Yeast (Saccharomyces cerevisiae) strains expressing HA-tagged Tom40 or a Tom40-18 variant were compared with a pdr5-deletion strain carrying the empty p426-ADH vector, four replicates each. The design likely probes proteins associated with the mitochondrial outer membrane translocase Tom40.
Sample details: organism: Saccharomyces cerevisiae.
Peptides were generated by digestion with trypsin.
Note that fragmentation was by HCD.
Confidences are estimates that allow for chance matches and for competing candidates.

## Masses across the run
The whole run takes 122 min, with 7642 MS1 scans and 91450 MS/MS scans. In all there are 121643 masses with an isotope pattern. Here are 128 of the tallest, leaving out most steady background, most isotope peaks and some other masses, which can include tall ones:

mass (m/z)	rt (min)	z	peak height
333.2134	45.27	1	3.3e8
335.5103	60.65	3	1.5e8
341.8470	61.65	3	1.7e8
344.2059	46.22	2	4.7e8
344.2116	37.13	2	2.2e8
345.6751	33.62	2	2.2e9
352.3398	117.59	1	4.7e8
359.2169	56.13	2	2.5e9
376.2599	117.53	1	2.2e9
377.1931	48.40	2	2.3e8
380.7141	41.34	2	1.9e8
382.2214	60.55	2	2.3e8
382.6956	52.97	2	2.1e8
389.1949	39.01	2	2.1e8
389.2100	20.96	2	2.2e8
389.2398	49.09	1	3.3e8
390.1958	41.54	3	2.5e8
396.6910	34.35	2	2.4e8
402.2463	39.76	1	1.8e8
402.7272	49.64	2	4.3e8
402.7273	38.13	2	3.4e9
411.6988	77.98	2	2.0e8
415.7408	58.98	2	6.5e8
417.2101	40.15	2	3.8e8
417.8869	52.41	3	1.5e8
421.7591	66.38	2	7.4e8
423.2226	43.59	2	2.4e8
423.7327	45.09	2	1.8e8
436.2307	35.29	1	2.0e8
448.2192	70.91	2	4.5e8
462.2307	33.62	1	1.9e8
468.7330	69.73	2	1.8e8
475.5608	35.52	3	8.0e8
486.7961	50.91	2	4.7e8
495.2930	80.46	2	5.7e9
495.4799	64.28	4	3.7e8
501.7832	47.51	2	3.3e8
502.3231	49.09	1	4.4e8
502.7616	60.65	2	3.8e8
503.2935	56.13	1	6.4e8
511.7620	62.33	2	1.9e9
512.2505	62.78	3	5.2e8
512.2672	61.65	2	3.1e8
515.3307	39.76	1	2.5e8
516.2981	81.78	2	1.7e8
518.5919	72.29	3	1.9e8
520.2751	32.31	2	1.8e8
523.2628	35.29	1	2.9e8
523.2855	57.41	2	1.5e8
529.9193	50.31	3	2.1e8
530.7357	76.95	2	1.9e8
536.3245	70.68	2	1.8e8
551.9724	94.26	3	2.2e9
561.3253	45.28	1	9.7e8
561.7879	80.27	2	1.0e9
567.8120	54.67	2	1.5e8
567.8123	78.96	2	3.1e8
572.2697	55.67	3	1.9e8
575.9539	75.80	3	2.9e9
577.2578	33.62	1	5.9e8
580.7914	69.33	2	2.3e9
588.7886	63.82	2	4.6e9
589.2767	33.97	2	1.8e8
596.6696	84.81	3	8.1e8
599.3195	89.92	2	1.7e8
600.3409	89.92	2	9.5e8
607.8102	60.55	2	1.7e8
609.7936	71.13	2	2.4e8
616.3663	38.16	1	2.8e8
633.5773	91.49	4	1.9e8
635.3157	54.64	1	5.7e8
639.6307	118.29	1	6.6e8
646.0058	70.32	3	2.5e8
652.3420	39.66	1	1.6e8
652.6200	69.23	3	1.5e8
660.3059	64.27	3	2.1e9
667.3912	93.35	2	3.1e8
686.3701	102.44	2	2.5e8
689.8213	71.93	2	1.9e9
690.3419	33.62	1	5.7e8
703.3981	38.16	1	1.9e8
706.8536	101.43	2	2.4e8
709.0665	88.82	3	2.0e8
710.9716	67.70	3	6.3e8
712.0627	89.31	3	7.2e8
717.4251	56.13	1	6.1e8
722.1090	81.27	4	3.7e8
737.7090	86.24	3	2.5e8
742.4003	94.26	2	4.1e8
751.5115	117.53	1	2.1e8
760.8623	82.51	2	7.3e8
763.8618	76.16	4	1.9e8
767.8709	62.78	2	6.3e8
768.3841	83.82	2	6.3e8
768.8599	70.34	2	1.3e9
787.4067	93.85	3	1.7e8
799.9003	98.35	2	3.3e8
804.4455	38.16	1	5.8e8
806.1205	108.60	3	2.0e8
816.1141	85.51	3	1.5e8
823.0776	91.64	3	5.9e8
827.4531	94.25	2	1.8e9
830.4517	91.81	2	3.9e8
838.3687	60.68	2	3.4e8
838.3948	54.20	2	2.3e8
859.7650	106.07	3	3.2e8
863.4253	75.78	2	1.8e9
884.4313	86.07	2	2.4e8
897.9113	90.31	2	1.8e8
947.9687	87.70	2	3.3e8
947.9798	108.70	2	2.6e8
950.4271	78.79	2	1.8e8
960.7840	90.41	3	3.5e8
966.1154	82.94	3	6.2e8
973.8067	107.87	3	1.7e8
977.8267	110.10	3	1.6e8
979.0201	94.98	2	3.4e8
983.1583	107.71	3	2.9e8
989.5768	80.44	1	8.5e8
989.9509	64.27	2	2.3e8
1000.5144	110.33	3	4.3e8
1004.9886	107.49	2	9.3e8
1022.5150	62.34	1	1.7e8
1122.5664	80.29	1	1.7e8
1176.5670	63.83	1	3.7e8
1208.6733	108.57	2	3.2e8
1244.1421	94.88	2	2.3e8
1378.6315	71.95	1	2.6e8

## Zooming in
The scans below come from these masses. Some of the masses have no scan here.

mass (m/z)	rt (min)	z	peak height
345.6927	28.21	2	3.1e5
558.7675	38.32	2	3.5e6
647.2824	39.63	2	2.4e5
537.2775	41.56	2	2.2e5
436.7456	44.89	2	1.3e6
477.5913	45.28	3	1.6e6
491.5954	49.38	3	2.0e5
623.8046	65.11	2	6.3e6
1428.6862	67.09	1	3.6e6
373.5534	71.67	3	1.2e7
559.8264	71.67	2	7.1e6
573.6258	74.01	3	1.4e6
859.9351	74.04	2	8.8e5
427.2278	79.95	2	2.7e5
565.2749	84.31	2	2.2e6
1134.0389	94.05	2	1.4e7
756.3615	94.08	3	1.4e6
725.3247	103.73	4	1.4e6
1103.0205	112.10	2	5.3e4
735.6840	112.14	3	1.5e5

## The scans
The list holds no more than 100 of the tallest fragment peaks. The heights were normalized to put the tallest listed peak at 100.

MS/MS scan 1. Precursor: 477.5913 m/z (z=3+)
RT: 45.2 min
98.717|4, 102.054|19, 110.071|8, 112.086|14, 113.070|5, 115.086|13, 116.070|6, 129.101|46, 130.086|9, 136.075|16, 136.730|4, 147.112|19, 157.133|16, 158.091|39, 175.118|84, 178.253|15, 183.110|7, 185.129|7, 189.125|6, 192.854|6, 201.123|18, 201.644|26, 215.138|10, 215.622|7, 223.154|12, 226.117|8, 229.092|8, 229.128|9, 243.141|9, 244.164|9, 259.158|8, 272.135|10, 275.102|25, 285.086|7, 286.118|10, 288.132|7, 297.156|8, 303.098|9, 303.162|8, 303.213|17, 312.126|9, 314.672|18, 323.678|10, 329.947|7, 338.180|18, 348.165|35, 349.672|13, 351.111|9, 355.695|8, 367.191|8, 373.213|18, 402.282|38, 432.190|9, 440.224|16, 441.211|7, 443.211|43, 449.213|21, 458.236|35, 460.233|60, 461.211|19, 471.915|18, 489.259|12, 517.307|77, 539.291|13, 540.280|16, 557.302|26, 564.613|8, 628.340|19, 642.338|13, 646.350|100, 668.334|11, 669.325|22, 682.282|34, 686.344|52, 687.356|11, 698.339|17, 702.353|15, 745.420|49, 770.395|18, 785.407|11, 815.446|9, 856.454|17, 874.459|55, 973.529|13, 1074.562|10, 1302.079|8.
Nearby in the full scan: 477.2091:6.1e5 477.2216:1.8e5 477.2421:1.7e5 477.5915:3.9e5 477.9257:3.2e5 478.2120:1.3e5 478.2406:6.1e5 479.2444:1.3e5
Ion assignments: {"E immonium": 102.054, "R-NH3 immonium": 112.086, "b2-H2O(2+)": 113.070, "y1-NH3": 158.091, "y1": 175.118, "internal TV-H2O": 183.110, "internal TV": 201.123, "y3(2+)": 201.644, "b2-NH3": 226.117, "internal NN": 229.092, "b2": 243.141, "y4(2+)": 259.158, "y2": 303.213, "y5-H2O(2+)": 314.672, "y5(2+)": 323.678, "y6(2+)": 373.213, "y3": 402.282, "b4-H2O": 440.224, "b4-NH3": 441.211, "internal VEDV": 443.211, "b8-NH3(2+)": 449.213, "b4": 458.236, "prec-NH3(3+)": 471.915, "y4": 517.307, "b5-H2O": 539.291, "b5-NH3": 540.280, "b5": 557.302, "y5-H2O": 628.340, "y5": 646.350, "b6-H2O": 668.334, "b6-NH3": 669.325, "b6": 686.344, "y6": 745.420, "b7": 785.407, "y7-H2O": 856.454, "y7": 874.459, "y8": 973.529, "y9": 1074.562}
Top hit: KNNTVEVEDVKR
Estimated confidence: secure, 99%
Could also be: n/a

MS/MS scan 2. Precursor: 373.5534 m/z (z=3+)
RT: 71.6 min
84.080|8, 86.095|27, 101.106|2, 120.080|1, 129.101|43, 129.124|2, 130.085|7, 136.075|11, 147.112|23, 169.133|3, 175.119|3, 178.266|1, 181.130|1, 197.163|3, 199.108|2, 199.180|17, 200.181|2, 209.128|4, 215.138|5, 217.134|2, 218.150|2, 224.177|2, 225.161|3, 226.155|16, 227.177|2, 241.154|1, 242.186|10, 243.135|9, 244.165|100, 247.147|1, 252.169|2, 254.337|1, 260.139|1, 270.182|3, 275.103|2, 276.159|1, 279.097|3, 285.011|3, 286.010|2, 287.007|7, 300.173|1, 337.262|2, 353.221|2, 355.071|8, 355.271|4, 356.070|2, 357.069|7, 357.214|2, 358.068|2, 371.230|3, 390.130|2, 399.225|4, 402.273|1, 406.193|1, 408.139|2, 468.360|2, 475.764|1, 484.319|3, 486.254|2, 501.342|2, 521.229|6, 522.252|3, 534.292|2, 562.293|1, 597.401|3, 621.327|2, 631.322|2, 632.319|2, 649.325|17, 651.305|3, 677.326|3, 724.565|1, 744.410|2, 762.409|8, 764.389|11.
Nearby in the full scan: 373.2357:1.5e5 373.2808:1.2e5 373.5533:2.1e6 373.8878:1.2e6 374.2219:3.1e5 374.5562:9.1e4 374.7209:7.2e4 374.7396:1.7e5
Ion assignments: {"L/I immonium": 86.095, "y1-NH3": 130.085, "Y immonium": 136.075, "y1": 147.112, "b3-H2O(2+)": 169.133, "a2": 199.180, "internal LE-CO": 215.138, "y2-H2O": 226.155, "b2": 227.177, "internal LK": 242.186, "internal LE": 243.135, "y2": 244.165, "b3-H2O": 337.262, "internal KLE-H2O": 353.221, "b3": 355.271, "internal KLE": 371.230, "b4": 468.360, "internal LKLE": 484.319, "internal LEYD": 521.229, "y4": 522.252, "b5": 597.401, "y5": 651.305, "y6": 764.389}
Top hit: LLKLEYDPK
Estimated confidence: secure, 99%
Could also be: n/a

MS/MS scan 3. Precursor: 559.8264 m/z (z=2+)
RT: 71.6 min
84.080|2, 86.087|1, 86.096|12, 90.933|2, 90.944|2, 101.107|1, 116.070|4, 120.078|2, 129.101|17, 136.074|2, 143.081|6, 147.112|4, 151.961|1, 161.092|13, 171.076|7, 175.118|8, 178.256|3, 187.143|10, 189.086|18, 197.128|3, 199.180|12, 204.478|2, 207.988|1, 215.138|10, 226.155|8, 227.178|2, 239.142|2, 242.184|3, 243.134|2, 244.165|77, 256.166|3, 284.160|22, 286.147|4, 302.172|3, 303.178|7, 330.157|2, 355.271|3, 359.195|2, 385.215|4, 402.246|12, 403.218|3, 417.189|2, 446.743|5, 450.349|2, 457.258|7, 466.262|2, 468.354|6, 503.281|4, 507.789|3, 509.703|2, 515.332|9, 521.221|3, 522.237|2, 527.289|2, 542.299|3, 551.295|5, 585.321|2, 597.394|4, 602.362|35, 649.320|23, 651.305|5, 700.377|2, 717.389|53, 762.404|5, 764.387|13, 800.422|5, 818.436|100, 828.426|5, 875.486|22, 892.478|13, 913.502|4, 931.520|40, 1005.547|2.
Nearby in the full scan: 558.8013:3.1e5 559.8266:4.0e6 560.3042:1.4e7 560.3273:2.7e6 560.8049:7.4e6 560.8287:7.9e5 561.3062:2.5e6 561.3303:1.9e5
Same neutral mass as scan 2, at another charge and at about the same time. The peaks in common include scan 2's b2, b3, b4, b5, y1, y2, y5 and y6.
Ion assignments: {"K-NH3 immonium": 84.080, "L/I immonium": 86.096, "K immonium": 101.107, "y1-H2O": 129.101, "Y immonium": 136.074, "y1": 147.112, "a2": 199.180, "y2-H2O": 226.155, "b2": 227.178, "y2": 244.165, "b3": 355.271, "y3": 359.195, "y7(2+)": 446.743, "b4-H2O": 450.349, "b4": 468.354, "y8(2+)": 503.281, "internal LEYD": 521.221, "b5": 597.394, "y5": 651.305, "y6": 764.387, "b7": 875.486, "y7": 892.478, "y8": 1005.547}
Top hit: LLKLEYDPK
Estimated confidence: secure, 99%
Could also be: n/a

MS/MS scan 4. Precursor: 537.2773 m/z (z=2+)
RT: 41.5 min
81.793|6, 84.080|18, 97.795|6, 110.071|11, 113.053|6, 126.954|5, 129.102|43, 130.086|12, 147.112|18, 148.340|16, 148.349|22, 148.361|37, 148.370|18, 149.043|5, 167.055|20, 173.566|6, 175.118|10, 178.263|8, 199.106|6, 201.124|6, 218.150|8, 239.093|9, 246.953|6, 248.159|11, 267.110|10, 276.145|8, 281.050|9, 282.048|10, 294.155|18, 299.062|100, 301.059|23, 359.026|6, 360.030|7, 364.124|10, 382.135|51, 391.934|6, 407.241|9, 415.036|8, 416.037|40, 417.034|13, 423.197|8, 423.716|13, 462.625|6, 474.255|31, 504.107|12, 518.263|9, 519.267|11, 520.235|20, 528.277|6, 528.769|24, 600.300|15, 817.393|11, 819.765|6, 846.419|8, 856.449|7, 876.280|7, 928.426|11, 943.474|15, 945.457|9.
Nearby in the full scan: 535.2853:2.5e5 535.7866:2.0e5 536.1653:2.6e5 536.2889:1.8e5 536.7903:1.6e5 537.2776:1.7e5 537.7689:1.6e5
Ion assignments: {"K-NH3 immonium": 84.080, "y1-H2O": 129.102, "y1-NH3": 130.086, "y1": 147.112, "y2": 248.159, "y4": 474.255, "prec-H2O(2+)": 528.277, "prec-NH3(2+)": 528.769, "b5": 600.300, "y7": 817.393, "y8-NH3": 928.426, "y8": 945.457}
Top hit: KQDLDPETK
Estimated confidence: secure, 99%
Could also be: n/a

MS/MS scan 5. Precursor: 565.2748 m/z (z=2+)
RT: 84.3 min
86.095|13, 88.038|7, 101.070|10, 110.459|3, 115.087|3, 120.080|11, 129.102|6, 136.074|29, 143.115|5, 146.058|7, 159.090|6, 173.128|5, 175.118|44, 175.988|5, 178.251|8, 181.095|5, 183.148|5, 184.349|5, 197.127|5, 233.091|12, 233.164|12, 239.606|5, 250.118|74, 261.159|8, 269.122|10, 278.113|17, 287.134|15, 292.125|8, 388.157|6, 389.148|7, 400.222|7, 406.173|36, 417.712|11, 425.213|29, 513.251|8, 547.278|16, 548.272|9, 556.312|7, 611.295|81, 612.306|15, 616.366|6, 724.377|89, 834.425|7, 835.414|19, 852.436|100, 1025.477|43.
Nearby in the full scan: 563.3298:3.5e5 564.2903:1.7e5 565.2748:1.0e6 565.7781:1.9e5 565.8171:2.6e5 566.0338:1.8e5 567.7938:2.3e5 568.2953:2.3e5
Ion assignments: {"L/I immonium": 86.095, "Q immonium": 101.070, "Y immonium": 136.074, "W immonium": 159.090, "y1": 175.118, "a2": 250.118, "b2": 278.113, "b3-H2O": 388.157, "b3-NH3": 389.148, "b3": 406.173, "y6-H2O(2+)": 417.712, "y3": 425.213, "y4": 611.295, "y5": 724.377, "y6-H2O": 834.425, "y6-NH3": 835.414, "y6": 852.436}
Top hit: NYQIWSYR
Estimated confidence: secure, 99%
Could also be: n/a

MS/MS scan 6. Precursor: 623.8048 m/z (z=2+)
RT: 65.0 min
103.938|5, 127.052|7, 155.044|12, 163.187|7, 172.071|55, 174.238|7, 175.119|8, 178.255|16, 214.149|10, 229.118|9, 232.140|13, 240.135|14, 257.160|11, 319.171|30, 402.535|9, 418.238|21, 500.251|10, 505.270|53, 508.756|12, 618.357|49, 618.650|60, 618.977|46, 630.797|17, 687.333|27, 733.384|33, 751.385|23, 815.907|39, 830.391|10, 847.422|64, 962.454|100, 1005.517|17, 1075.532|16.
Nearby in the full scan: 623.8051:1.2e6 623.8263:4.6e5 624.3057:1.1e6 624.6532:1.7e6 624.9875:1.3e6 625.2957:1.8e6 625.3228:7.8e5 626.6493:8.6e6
Ion assignments: {"b2-NH3": 155.044, "b2": 172.071, "y1": 175.119, "internal ID": 229.118, "y2": 232.140, "a3": 257.160, "y3": 319.171, "y4": 418.238, "y5": 505.270, "y6": 618.357, "y7": 733.384, "y8-NH3": 830.391, "y8": 847.422, "y9": 962.454, "y10": 1075.532}
Top hit: GNIDNDLSVSGR
Estimated confidence: secure, 99%
Could also be: n/a

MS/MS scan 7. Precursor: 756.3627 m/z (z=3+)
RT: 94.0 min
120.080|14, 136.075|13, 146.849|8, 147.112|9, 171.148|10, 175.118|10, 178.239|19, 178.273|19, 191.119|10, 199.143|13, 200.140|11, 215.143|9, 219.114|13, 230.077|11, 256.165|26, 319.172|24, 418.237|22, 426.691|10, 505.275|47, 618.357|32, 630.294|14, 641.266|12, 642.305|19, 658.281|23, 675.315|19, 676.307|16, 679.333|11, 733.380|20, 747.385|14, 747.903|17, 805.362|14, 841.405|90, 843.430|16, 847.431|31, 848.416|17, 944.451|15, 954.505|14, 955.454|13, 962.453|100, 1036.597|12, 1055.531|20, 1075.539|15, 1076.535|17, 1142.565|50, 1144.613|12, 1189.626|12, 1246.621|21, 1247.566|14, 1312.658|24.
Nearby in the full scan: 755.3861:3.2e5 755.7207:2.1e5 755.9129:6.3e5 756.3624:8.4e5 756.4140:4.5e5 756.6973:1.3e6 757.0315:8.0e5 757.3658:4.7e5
Compared with scan 6, this peptide measures about 1020.47 Da heavier. The peaks in common include that scan's y3, y4, y5, y6, y7, y8, y9 and y10.
Ion assignments: {"F immonium": 120.080, "y1": 175.118, "a2": 191.119, "b2": 219.114, "internal ND": 230.077, "y3": 319.172, "y4": 418.237, "y5": 505.275, "y6": 618.357, "b6-NH3": 658.281, "b6": 675.315, "y13-NH3(2+)": 679.333, "y7": 733.380, "b7-NH3": 805.362, "y8": 847.431, "y9-H2O": 944.451, "y9": 962.453, "y10": 1075.539, "y10 iso1": 1076.535, "y12": 1246.621}
Top hit: FANDNLFAQGNIDNDLSVSGR
Estimated confidence: secure, 99%
Could also be: n/a

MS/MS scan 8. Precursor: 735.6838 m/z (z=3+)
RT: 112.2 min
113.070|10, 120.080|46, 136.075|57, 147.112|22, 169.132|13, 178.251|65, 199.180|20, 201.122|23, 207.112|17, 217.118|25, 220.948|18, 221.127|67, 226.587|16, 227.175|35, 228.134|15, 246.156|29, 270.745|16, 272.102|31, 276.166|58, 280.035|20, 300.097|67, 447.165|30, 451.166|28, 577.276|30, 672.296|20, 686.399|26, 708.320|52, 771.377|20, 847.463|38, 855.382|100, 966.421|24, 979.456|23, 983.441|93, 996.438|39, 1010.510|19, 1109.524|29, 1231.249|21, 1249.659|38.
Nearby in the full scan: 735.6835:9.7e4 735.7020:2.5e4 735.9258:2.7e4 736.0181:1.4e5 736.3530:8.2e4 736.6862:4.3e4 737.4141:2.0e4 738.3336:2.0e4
Ion assignments: {"F immonium": 120.080, "Y immonium": 136.075, "internal LI-CO": 199.180, "internal LI": 227.175, "b2": 228.134, "y2": 276.166, "y4": 577.276, "y5": 708.320, "y6": 855.382, "y7-NH3": 966.421, "y7": 983.441, "b8": 996.438, "b9": 1109.524}
Top hit: QVLDM[Oxidation]TYELIQFMWDTR
Estimated confidence: secure, 99%
Could also be: n/a

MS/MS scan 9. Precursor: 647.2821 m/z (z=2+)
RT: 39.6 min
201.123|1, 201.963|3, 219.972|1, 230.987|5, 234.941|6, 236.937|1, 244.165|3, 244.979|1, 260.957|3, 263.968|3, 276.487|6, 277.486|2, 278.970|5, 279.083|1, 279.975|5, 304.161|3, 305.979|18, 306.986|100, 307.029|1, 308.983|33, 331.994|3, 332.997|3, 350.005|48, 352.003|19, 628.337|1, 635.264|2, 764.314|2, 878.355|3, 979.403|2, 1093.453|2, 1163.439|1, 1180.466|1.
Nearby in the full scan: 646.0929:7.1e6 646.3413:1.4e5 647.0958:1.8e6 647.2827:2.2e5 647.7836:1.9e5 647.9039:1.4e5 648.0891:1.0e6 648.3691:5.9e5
Ion assignments: {"b2": 201.123, "y2": 304.161, "y5": 635.264, "y6": 764.314, "y7": 878.355, "y8": 979.403, "y9": 1093.453, "y10-NH3": 1163.439, "y10": 1180.466}
Top hit: LSNTNETDDER
Estimated confidence: probable, 90%
Could also be: n/a

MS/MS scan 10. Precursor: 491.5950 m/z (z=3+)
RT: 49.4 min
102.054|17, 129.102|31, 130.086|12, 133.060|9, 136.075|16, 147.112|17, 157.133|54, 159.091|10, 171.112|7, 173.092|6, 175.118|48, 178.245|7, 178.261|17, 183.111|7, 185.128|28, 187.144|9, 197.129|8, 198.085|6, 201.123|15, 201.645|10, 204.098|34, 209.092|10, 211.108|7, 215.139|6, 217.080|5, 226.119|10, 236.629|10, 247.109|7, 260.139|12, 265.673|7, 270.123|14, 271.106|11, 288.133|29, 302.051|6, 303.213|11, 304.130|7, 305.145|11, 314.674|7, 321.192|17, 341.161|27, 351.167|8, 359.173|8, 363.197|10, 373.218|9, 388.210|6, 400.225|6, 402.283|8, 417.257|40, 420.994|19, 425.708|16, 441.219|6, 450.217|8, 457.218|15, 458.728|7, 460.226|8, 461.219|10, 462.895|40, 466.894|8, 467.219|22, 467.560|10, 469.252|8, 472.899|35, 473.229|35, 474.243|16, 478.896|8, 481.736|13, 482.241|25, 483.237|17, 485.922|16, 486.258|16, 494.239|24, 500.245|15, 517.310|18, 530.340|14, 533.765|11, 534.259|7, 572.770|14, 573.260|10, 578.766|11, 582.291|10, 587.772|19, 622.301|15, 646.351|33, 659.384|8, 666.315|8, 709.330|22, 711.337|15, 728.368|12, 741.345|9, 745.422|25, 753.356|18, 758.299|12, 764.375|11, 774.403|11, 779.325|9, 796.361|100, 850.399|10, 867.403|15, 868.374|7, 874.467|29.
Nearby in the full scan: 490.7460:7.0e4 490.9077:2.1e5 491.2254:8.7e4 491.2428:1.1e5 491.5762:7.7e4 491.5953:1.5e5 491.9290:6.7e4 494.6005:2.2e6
Ion assignments: no assignments
Top hit: no confident match

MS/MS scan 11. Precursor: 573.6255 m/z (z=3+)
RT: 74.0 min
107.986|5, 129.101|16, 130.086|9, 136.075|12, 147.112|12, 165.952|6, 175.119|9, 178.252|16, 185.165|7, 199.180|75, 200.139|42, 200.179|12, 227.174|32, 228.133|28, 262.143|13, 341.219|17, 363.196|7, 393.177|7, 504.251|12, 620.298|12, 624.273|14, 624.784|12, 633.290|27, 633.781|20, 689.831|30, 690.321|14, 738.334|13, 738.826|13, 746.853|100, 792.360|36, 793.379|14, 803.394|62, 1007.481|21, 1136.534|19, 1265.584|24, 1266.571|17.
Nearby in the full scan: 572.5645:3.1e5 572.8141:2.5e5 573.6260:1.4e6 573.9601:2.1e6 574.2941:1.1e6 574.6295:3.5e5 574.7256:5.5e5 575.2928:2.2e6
Ion assignments: {"y1-H2O": 129.101, "y1-NH3": 130.086, "y1": 147.112, "a2": 199.180, "internal LN-CO": 200.139, "b2": 227.174, "internal LN": 228.133, "y2": 262.143, "b3": 341.219, "y3": 393.177, "y9(2+)": 504.251, "y5": 620.298, "y11-H2O(2+)": 624.273, "y11-NH3(2+)": 624.784, "y11(2+)": 633.290, "y12(2+)": 689.831, "y13-NH3(2+)": 738.334, "y13(2+)": 746.853, "y7": 792.360, "y14(2+)": 803.394, "y9": 1007.481, "y10": 1136.534, "y11": 1265.584}
Top hit: ILNIEESKGDLNMDK
Estimated confidence: secure, 99%
Could also be: n/a

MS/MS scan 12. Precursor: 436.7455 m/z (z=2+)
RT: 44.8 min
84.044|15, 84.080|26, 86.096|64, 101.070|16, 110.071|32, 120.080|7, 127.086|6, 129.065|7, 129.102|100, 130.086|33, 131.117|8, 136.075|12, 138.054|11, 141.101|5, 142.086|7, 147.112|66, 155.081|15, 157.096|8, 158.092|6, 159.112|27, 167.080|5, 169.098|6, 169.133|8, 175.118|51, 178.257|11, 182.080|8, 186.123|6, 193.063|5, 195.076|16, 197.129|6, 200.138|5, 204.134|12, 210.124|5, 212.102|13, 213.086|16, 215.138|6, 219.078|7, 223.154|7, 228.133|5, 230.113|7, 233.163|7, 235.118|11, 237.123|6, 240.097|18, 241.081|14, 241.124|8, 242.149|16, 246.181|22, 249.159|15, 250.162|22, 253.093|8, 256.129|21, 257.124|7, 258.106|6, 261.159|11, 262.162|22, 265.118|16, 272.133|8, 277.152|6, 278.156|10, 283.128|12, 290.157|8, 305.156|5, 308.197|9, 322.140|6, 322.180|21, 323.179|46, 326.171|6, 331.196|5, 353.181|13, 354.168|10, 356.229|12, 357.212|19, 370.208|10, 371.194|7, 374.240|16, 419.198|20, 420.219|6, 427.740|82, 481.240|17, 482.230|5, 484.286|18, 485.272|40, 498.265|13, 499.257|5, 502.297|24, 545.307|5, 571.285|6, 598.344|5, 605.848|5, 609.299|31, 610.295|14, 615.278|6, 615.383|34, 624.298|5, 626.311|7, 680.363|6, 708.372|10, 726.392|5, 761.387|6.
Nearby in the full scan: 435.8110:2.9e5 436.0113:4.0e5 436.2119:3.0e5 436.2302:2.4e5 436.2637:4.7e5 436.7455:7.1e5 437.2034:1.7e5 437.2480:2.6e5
Ion assignments: {"E-H2O immonium": 84.044, "K-NH3 immonium": 84.080, "L/I immonium": 86.096, "a1": 101.070, "y1-H2O": 129.102, "y1-NH3": 130.086, "y1": 147.112, "a2": 230.113, "b2-H2O": 240.097, "b2-NH3": 241.081, "y2": 246.181, "b2": 258.106, "y5(2+)": 308.197, "b3-H2O": 353.181, "b3-NH3": 354.168, "y3-H2O": 356.229, "y3-NH3": 357.212, "internal LQQ": 370.208, "b3": 371.194, "y3": 374.240, "prec-H2O(2+)": 427.740, "b4-H2O": 481.240, "b4-NH3": 482.230, "y4-H2O": 484.286, "y4-NH3": 485.272, "b4": 499.257, "y4": 502.297, "y5-NH3": 598.344, "b5-H2O": 609.299, "b5-NH3": 610.295, "y5": 615.383, "b6-H2O": 708.372, "b6": 726.392}
Top hit: QELQQVK
Estimated confidence: probable, 95%
Could also be: n/a

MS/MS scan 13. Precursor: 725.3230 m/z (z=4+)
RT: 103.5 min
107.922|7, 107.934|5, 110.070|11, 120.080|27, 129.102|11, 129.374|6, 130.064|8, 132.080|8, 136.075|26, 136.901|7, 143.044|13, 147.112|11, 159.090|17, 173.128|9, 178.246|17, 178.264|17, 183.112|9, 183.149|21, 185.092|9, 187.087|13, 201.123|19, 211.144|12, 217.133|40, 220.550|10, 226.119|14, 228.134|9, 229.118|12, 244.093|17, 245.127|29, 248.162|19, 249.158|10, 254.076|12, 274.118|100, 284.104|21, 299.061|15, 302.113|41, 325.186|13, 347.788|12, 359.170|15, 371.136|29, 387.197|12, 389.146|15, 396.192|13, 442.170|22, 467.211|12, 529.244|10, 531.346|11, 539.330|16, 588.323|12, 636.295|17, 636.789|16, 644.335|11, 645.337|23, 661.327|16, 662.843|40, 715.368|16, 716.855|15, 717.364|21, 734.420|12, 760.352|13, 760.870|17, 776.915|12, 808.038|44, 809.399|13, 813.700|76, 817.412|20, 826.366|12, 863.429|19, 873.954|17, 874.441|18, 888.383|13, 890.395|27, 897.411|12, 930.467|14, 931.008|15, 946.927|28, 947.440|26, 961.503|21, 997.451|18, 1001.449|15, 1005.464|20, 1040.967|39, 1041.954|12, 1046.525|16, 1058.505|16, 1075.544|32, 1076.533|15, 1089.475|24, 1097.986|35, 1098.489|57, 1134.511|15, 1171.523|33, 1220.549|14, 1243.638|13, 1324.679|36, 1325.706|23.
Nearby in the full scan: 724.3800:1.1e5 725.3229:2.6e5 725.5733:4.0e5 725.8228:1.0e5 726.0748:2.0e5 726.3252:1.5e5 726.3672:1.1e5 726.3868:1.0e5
Ion assignments: {"H immonium": 110.070, "F immonium": 120.080, "y1-H2O": 129.102, "y1": 147.112, "W immonium": 159.090, "y2": 248.162, "a2": 274.118, "b2-H2O": 284.104, "b2": 302.113, "internal PFN": 359.170, "b3-H2O": 371.136, "b3": 389.146, "b4-H2O": 442.170, "y10(2+)": 636.295, "y5": 661.327, "y12(2+)": 760.352, "y20(3+)": 813.700, "y14(2+)": 890.395, "y15(2+)": 946.927, "y16(2+)": 997.451, "y8": 1005.464, "y17(2+)": 1040.967, "y18-NH3(2+)": 1089.475, "y18(2+)": 1097.986, "y18(2+) iso1": 1098.489, "y9": 1134.511, "y19(2+)": 1171.523}
Top hit: DWSAPFNSTIEMTFHESQEFHETK
Estimated confidence: secure, 99%
Could also be: n/a

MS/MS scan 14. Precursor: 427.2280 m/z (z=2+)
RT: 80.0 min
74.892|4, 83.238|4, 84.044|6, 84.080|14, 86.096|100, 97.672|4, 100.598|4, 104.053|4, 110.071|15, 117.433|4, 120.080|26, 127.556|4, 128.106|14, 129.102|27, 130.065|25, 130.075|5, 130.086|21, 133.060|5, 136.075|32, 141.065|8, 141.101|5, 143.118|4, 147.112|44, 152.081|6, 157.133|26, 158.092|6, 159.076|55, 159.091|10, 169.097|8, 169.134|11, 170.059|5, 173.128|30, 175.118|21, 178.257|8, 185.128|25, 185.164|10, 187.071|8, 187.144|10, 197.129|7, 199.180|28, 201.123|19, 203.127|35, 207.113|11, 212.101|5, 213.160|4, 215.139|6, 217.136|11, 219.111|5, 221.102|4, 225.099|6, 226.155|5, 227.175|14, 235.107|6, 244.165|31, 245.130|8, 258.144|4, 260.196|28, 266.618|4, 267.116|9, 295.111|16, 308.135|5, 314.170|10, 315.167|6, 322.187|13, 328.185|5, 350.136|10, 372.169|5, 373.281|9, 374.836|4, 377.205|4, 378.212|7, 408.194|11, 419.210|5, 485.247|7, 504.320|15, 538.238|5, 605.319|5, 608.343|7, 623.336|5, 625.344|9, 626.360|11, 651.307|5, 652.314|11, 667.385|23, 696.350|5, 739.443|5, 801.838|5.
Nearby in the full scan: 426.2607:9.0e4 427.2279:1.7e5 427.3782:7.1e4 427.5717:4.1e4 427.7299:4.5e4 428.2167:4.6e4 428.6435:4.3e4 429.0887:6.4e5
Ion assignments: {"K-NH3 immonium": 84.080, "L/I immonium": 86.096, "M immonium": 104.053, "y1-H2O": 129.102, "y1-NH3": 130.086, "Y immonium": 136.075, "y1": 147.112, "a2": 159.076, "b2": 187.071, "y2": 260.196, "b3": 350.136, "y3": 373.281, "internal YML": 408.194, "y4": 504.320, "y5": 667.385}
Top hit: DAYMLIK
Estimated confidence: probable, 95%
Could also be: n/a

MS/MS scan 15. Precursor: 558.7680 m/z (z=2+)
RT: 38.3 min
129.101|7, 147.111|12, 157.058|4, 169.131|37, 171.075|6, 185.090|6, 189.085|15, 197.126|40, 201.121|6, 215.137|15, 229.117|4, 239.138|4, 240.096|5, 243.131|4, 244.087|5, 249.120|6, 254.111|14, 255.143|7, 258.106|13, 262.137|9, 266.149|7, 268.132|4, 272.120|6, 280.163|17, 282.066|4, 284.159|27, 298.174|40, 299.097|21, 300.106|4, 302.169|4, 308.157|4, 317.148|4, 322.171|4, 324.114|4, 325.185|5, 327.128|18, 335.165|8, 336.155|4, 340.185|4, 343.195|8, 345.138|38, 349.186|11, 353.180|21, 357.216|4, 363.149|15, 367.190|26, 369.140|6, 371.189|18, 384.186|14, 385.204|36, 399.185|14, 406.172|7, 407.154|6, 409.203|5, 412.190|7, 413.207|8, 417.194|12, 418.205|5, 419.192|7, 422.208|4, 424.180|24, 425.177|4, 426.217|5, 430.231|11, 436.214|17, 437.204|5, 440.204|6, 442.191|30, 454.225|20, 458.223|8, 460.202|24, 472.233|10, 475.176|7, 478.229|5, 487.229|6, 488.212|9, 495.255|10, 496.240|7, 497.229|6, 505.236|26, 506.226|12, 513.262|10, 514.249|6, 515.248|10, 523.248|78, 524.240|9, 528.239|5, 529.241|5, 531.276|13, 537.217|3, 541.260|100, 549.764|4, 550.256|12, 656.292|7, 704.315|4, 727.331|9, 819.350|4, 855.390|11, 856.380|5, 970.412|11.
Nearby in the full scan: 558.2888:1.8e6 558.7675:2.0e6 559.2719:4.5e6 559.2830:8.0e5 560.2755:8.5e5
Ion assignments: {"y1-H2O": 129.101, "y1": 147.111, "y2": 262.137, "b3": 413.207, "b8-H2O(2+)": 419.192, "b4-H2O": 524.240, "prec-H2O(2+)": 549.764, "prec-NH3(2+)": 550.256, "b6": 656.292, "y7": 704.315, "b7": 727.331, "y8": 819.350, "b8": 855.390, "b9": 970.412}
Top hit: [Acetyl]-RVDEGGAQDK
Estimated confidence: outside chance, 30%
Could also be: none of these - favoured, 70%

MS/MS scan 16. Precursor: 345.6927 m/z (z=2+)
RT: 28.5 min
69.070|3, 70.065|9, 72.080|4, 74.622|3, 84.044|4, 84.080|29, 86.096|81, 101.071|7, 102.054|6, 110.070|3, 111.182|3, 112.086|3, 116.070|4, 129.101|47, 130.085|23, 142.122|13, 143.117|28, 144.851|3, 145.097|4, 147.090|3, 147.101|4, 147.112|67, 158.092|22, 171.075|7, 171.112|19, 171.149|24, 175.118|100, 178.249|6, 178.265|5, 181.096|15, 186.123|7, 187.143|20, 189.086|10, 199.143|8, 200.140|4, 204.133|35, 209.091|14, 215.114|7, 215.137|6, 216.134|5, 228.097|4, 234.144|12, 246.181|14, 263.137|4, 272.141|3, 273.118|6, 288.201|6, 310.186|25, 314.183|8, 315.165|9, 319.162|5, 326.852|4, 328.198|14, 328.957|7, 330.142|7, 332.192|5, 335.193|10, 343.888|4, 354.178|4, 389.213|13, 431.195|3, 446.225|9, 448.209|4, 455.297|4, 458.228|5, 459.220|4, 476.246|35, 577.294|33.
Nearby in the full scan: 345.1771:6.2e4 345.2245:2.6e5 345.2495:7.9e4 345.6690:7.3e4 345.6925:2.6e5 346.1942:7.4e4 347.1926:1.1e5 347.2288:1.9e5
Ion assignments: {"Q-NH3 immonium": 84.044, "K-NH3 immonium": 84.080, "L/I immonium": 86.096, "Q immonium": 101.071, "y1-H2O": 129.101, "y1-NH3": 130.085, "y1": 147.112, "y2-H2O": 186.123, "a2": 187.143, "y2": 204.133, "b2": 215.137, "internal SGQ": 273.118, "y3-H2O": 314.183, "y3-NH3": 315.165, "internal SGQG": 330.142, "y3": 332.192, "y4": 389.213, "y5-NH3": 459.220, "y5": 476.246, "y6": 577.294}
Top hit: ITSGQGK
Estimated confidence: secure, 99%
Could also be: n/a

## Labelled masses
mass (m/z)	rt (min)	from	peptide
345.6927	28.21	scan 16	ITSGQGK
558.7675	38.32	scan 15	[Acetyl]-RVDEGGAQDK (only a guess)
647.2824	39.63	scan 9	LSNTNETDDER
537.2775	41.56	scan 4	KQDLDPETK
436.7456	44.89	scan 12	QELQQVK
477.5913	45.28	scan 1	KNNTVEVEDVKR
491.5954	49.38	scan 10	unknown
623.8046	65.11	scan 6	GNIDNDLSVSGR
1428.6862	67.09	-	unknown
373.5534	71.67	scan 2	LLKLEYDPK
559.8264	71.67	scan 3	LLKLEYDPK
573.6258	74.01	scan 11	ILNIEESKGDLNMDK
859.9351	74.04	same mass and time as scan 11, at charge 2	ILNIEESKGDLNMDK
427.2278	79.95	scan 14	DAYMLIK
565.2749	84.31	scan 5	NYQIWSYR
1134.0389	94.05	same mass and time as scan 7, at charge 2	FANDNLFAQGNIDNDLSVSGR
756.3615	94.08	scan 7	FANDNLFAQGNIDNDLSVSGR
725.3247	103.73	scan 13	DWSAPFNSTIEMTFHESQEFHETK
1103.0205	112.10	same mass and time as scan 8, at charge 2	QVLDM[Oxidation]TYELIQFMWDTR
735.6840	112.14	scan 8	QVLDM[Oxidation]TYELIQFMWDTR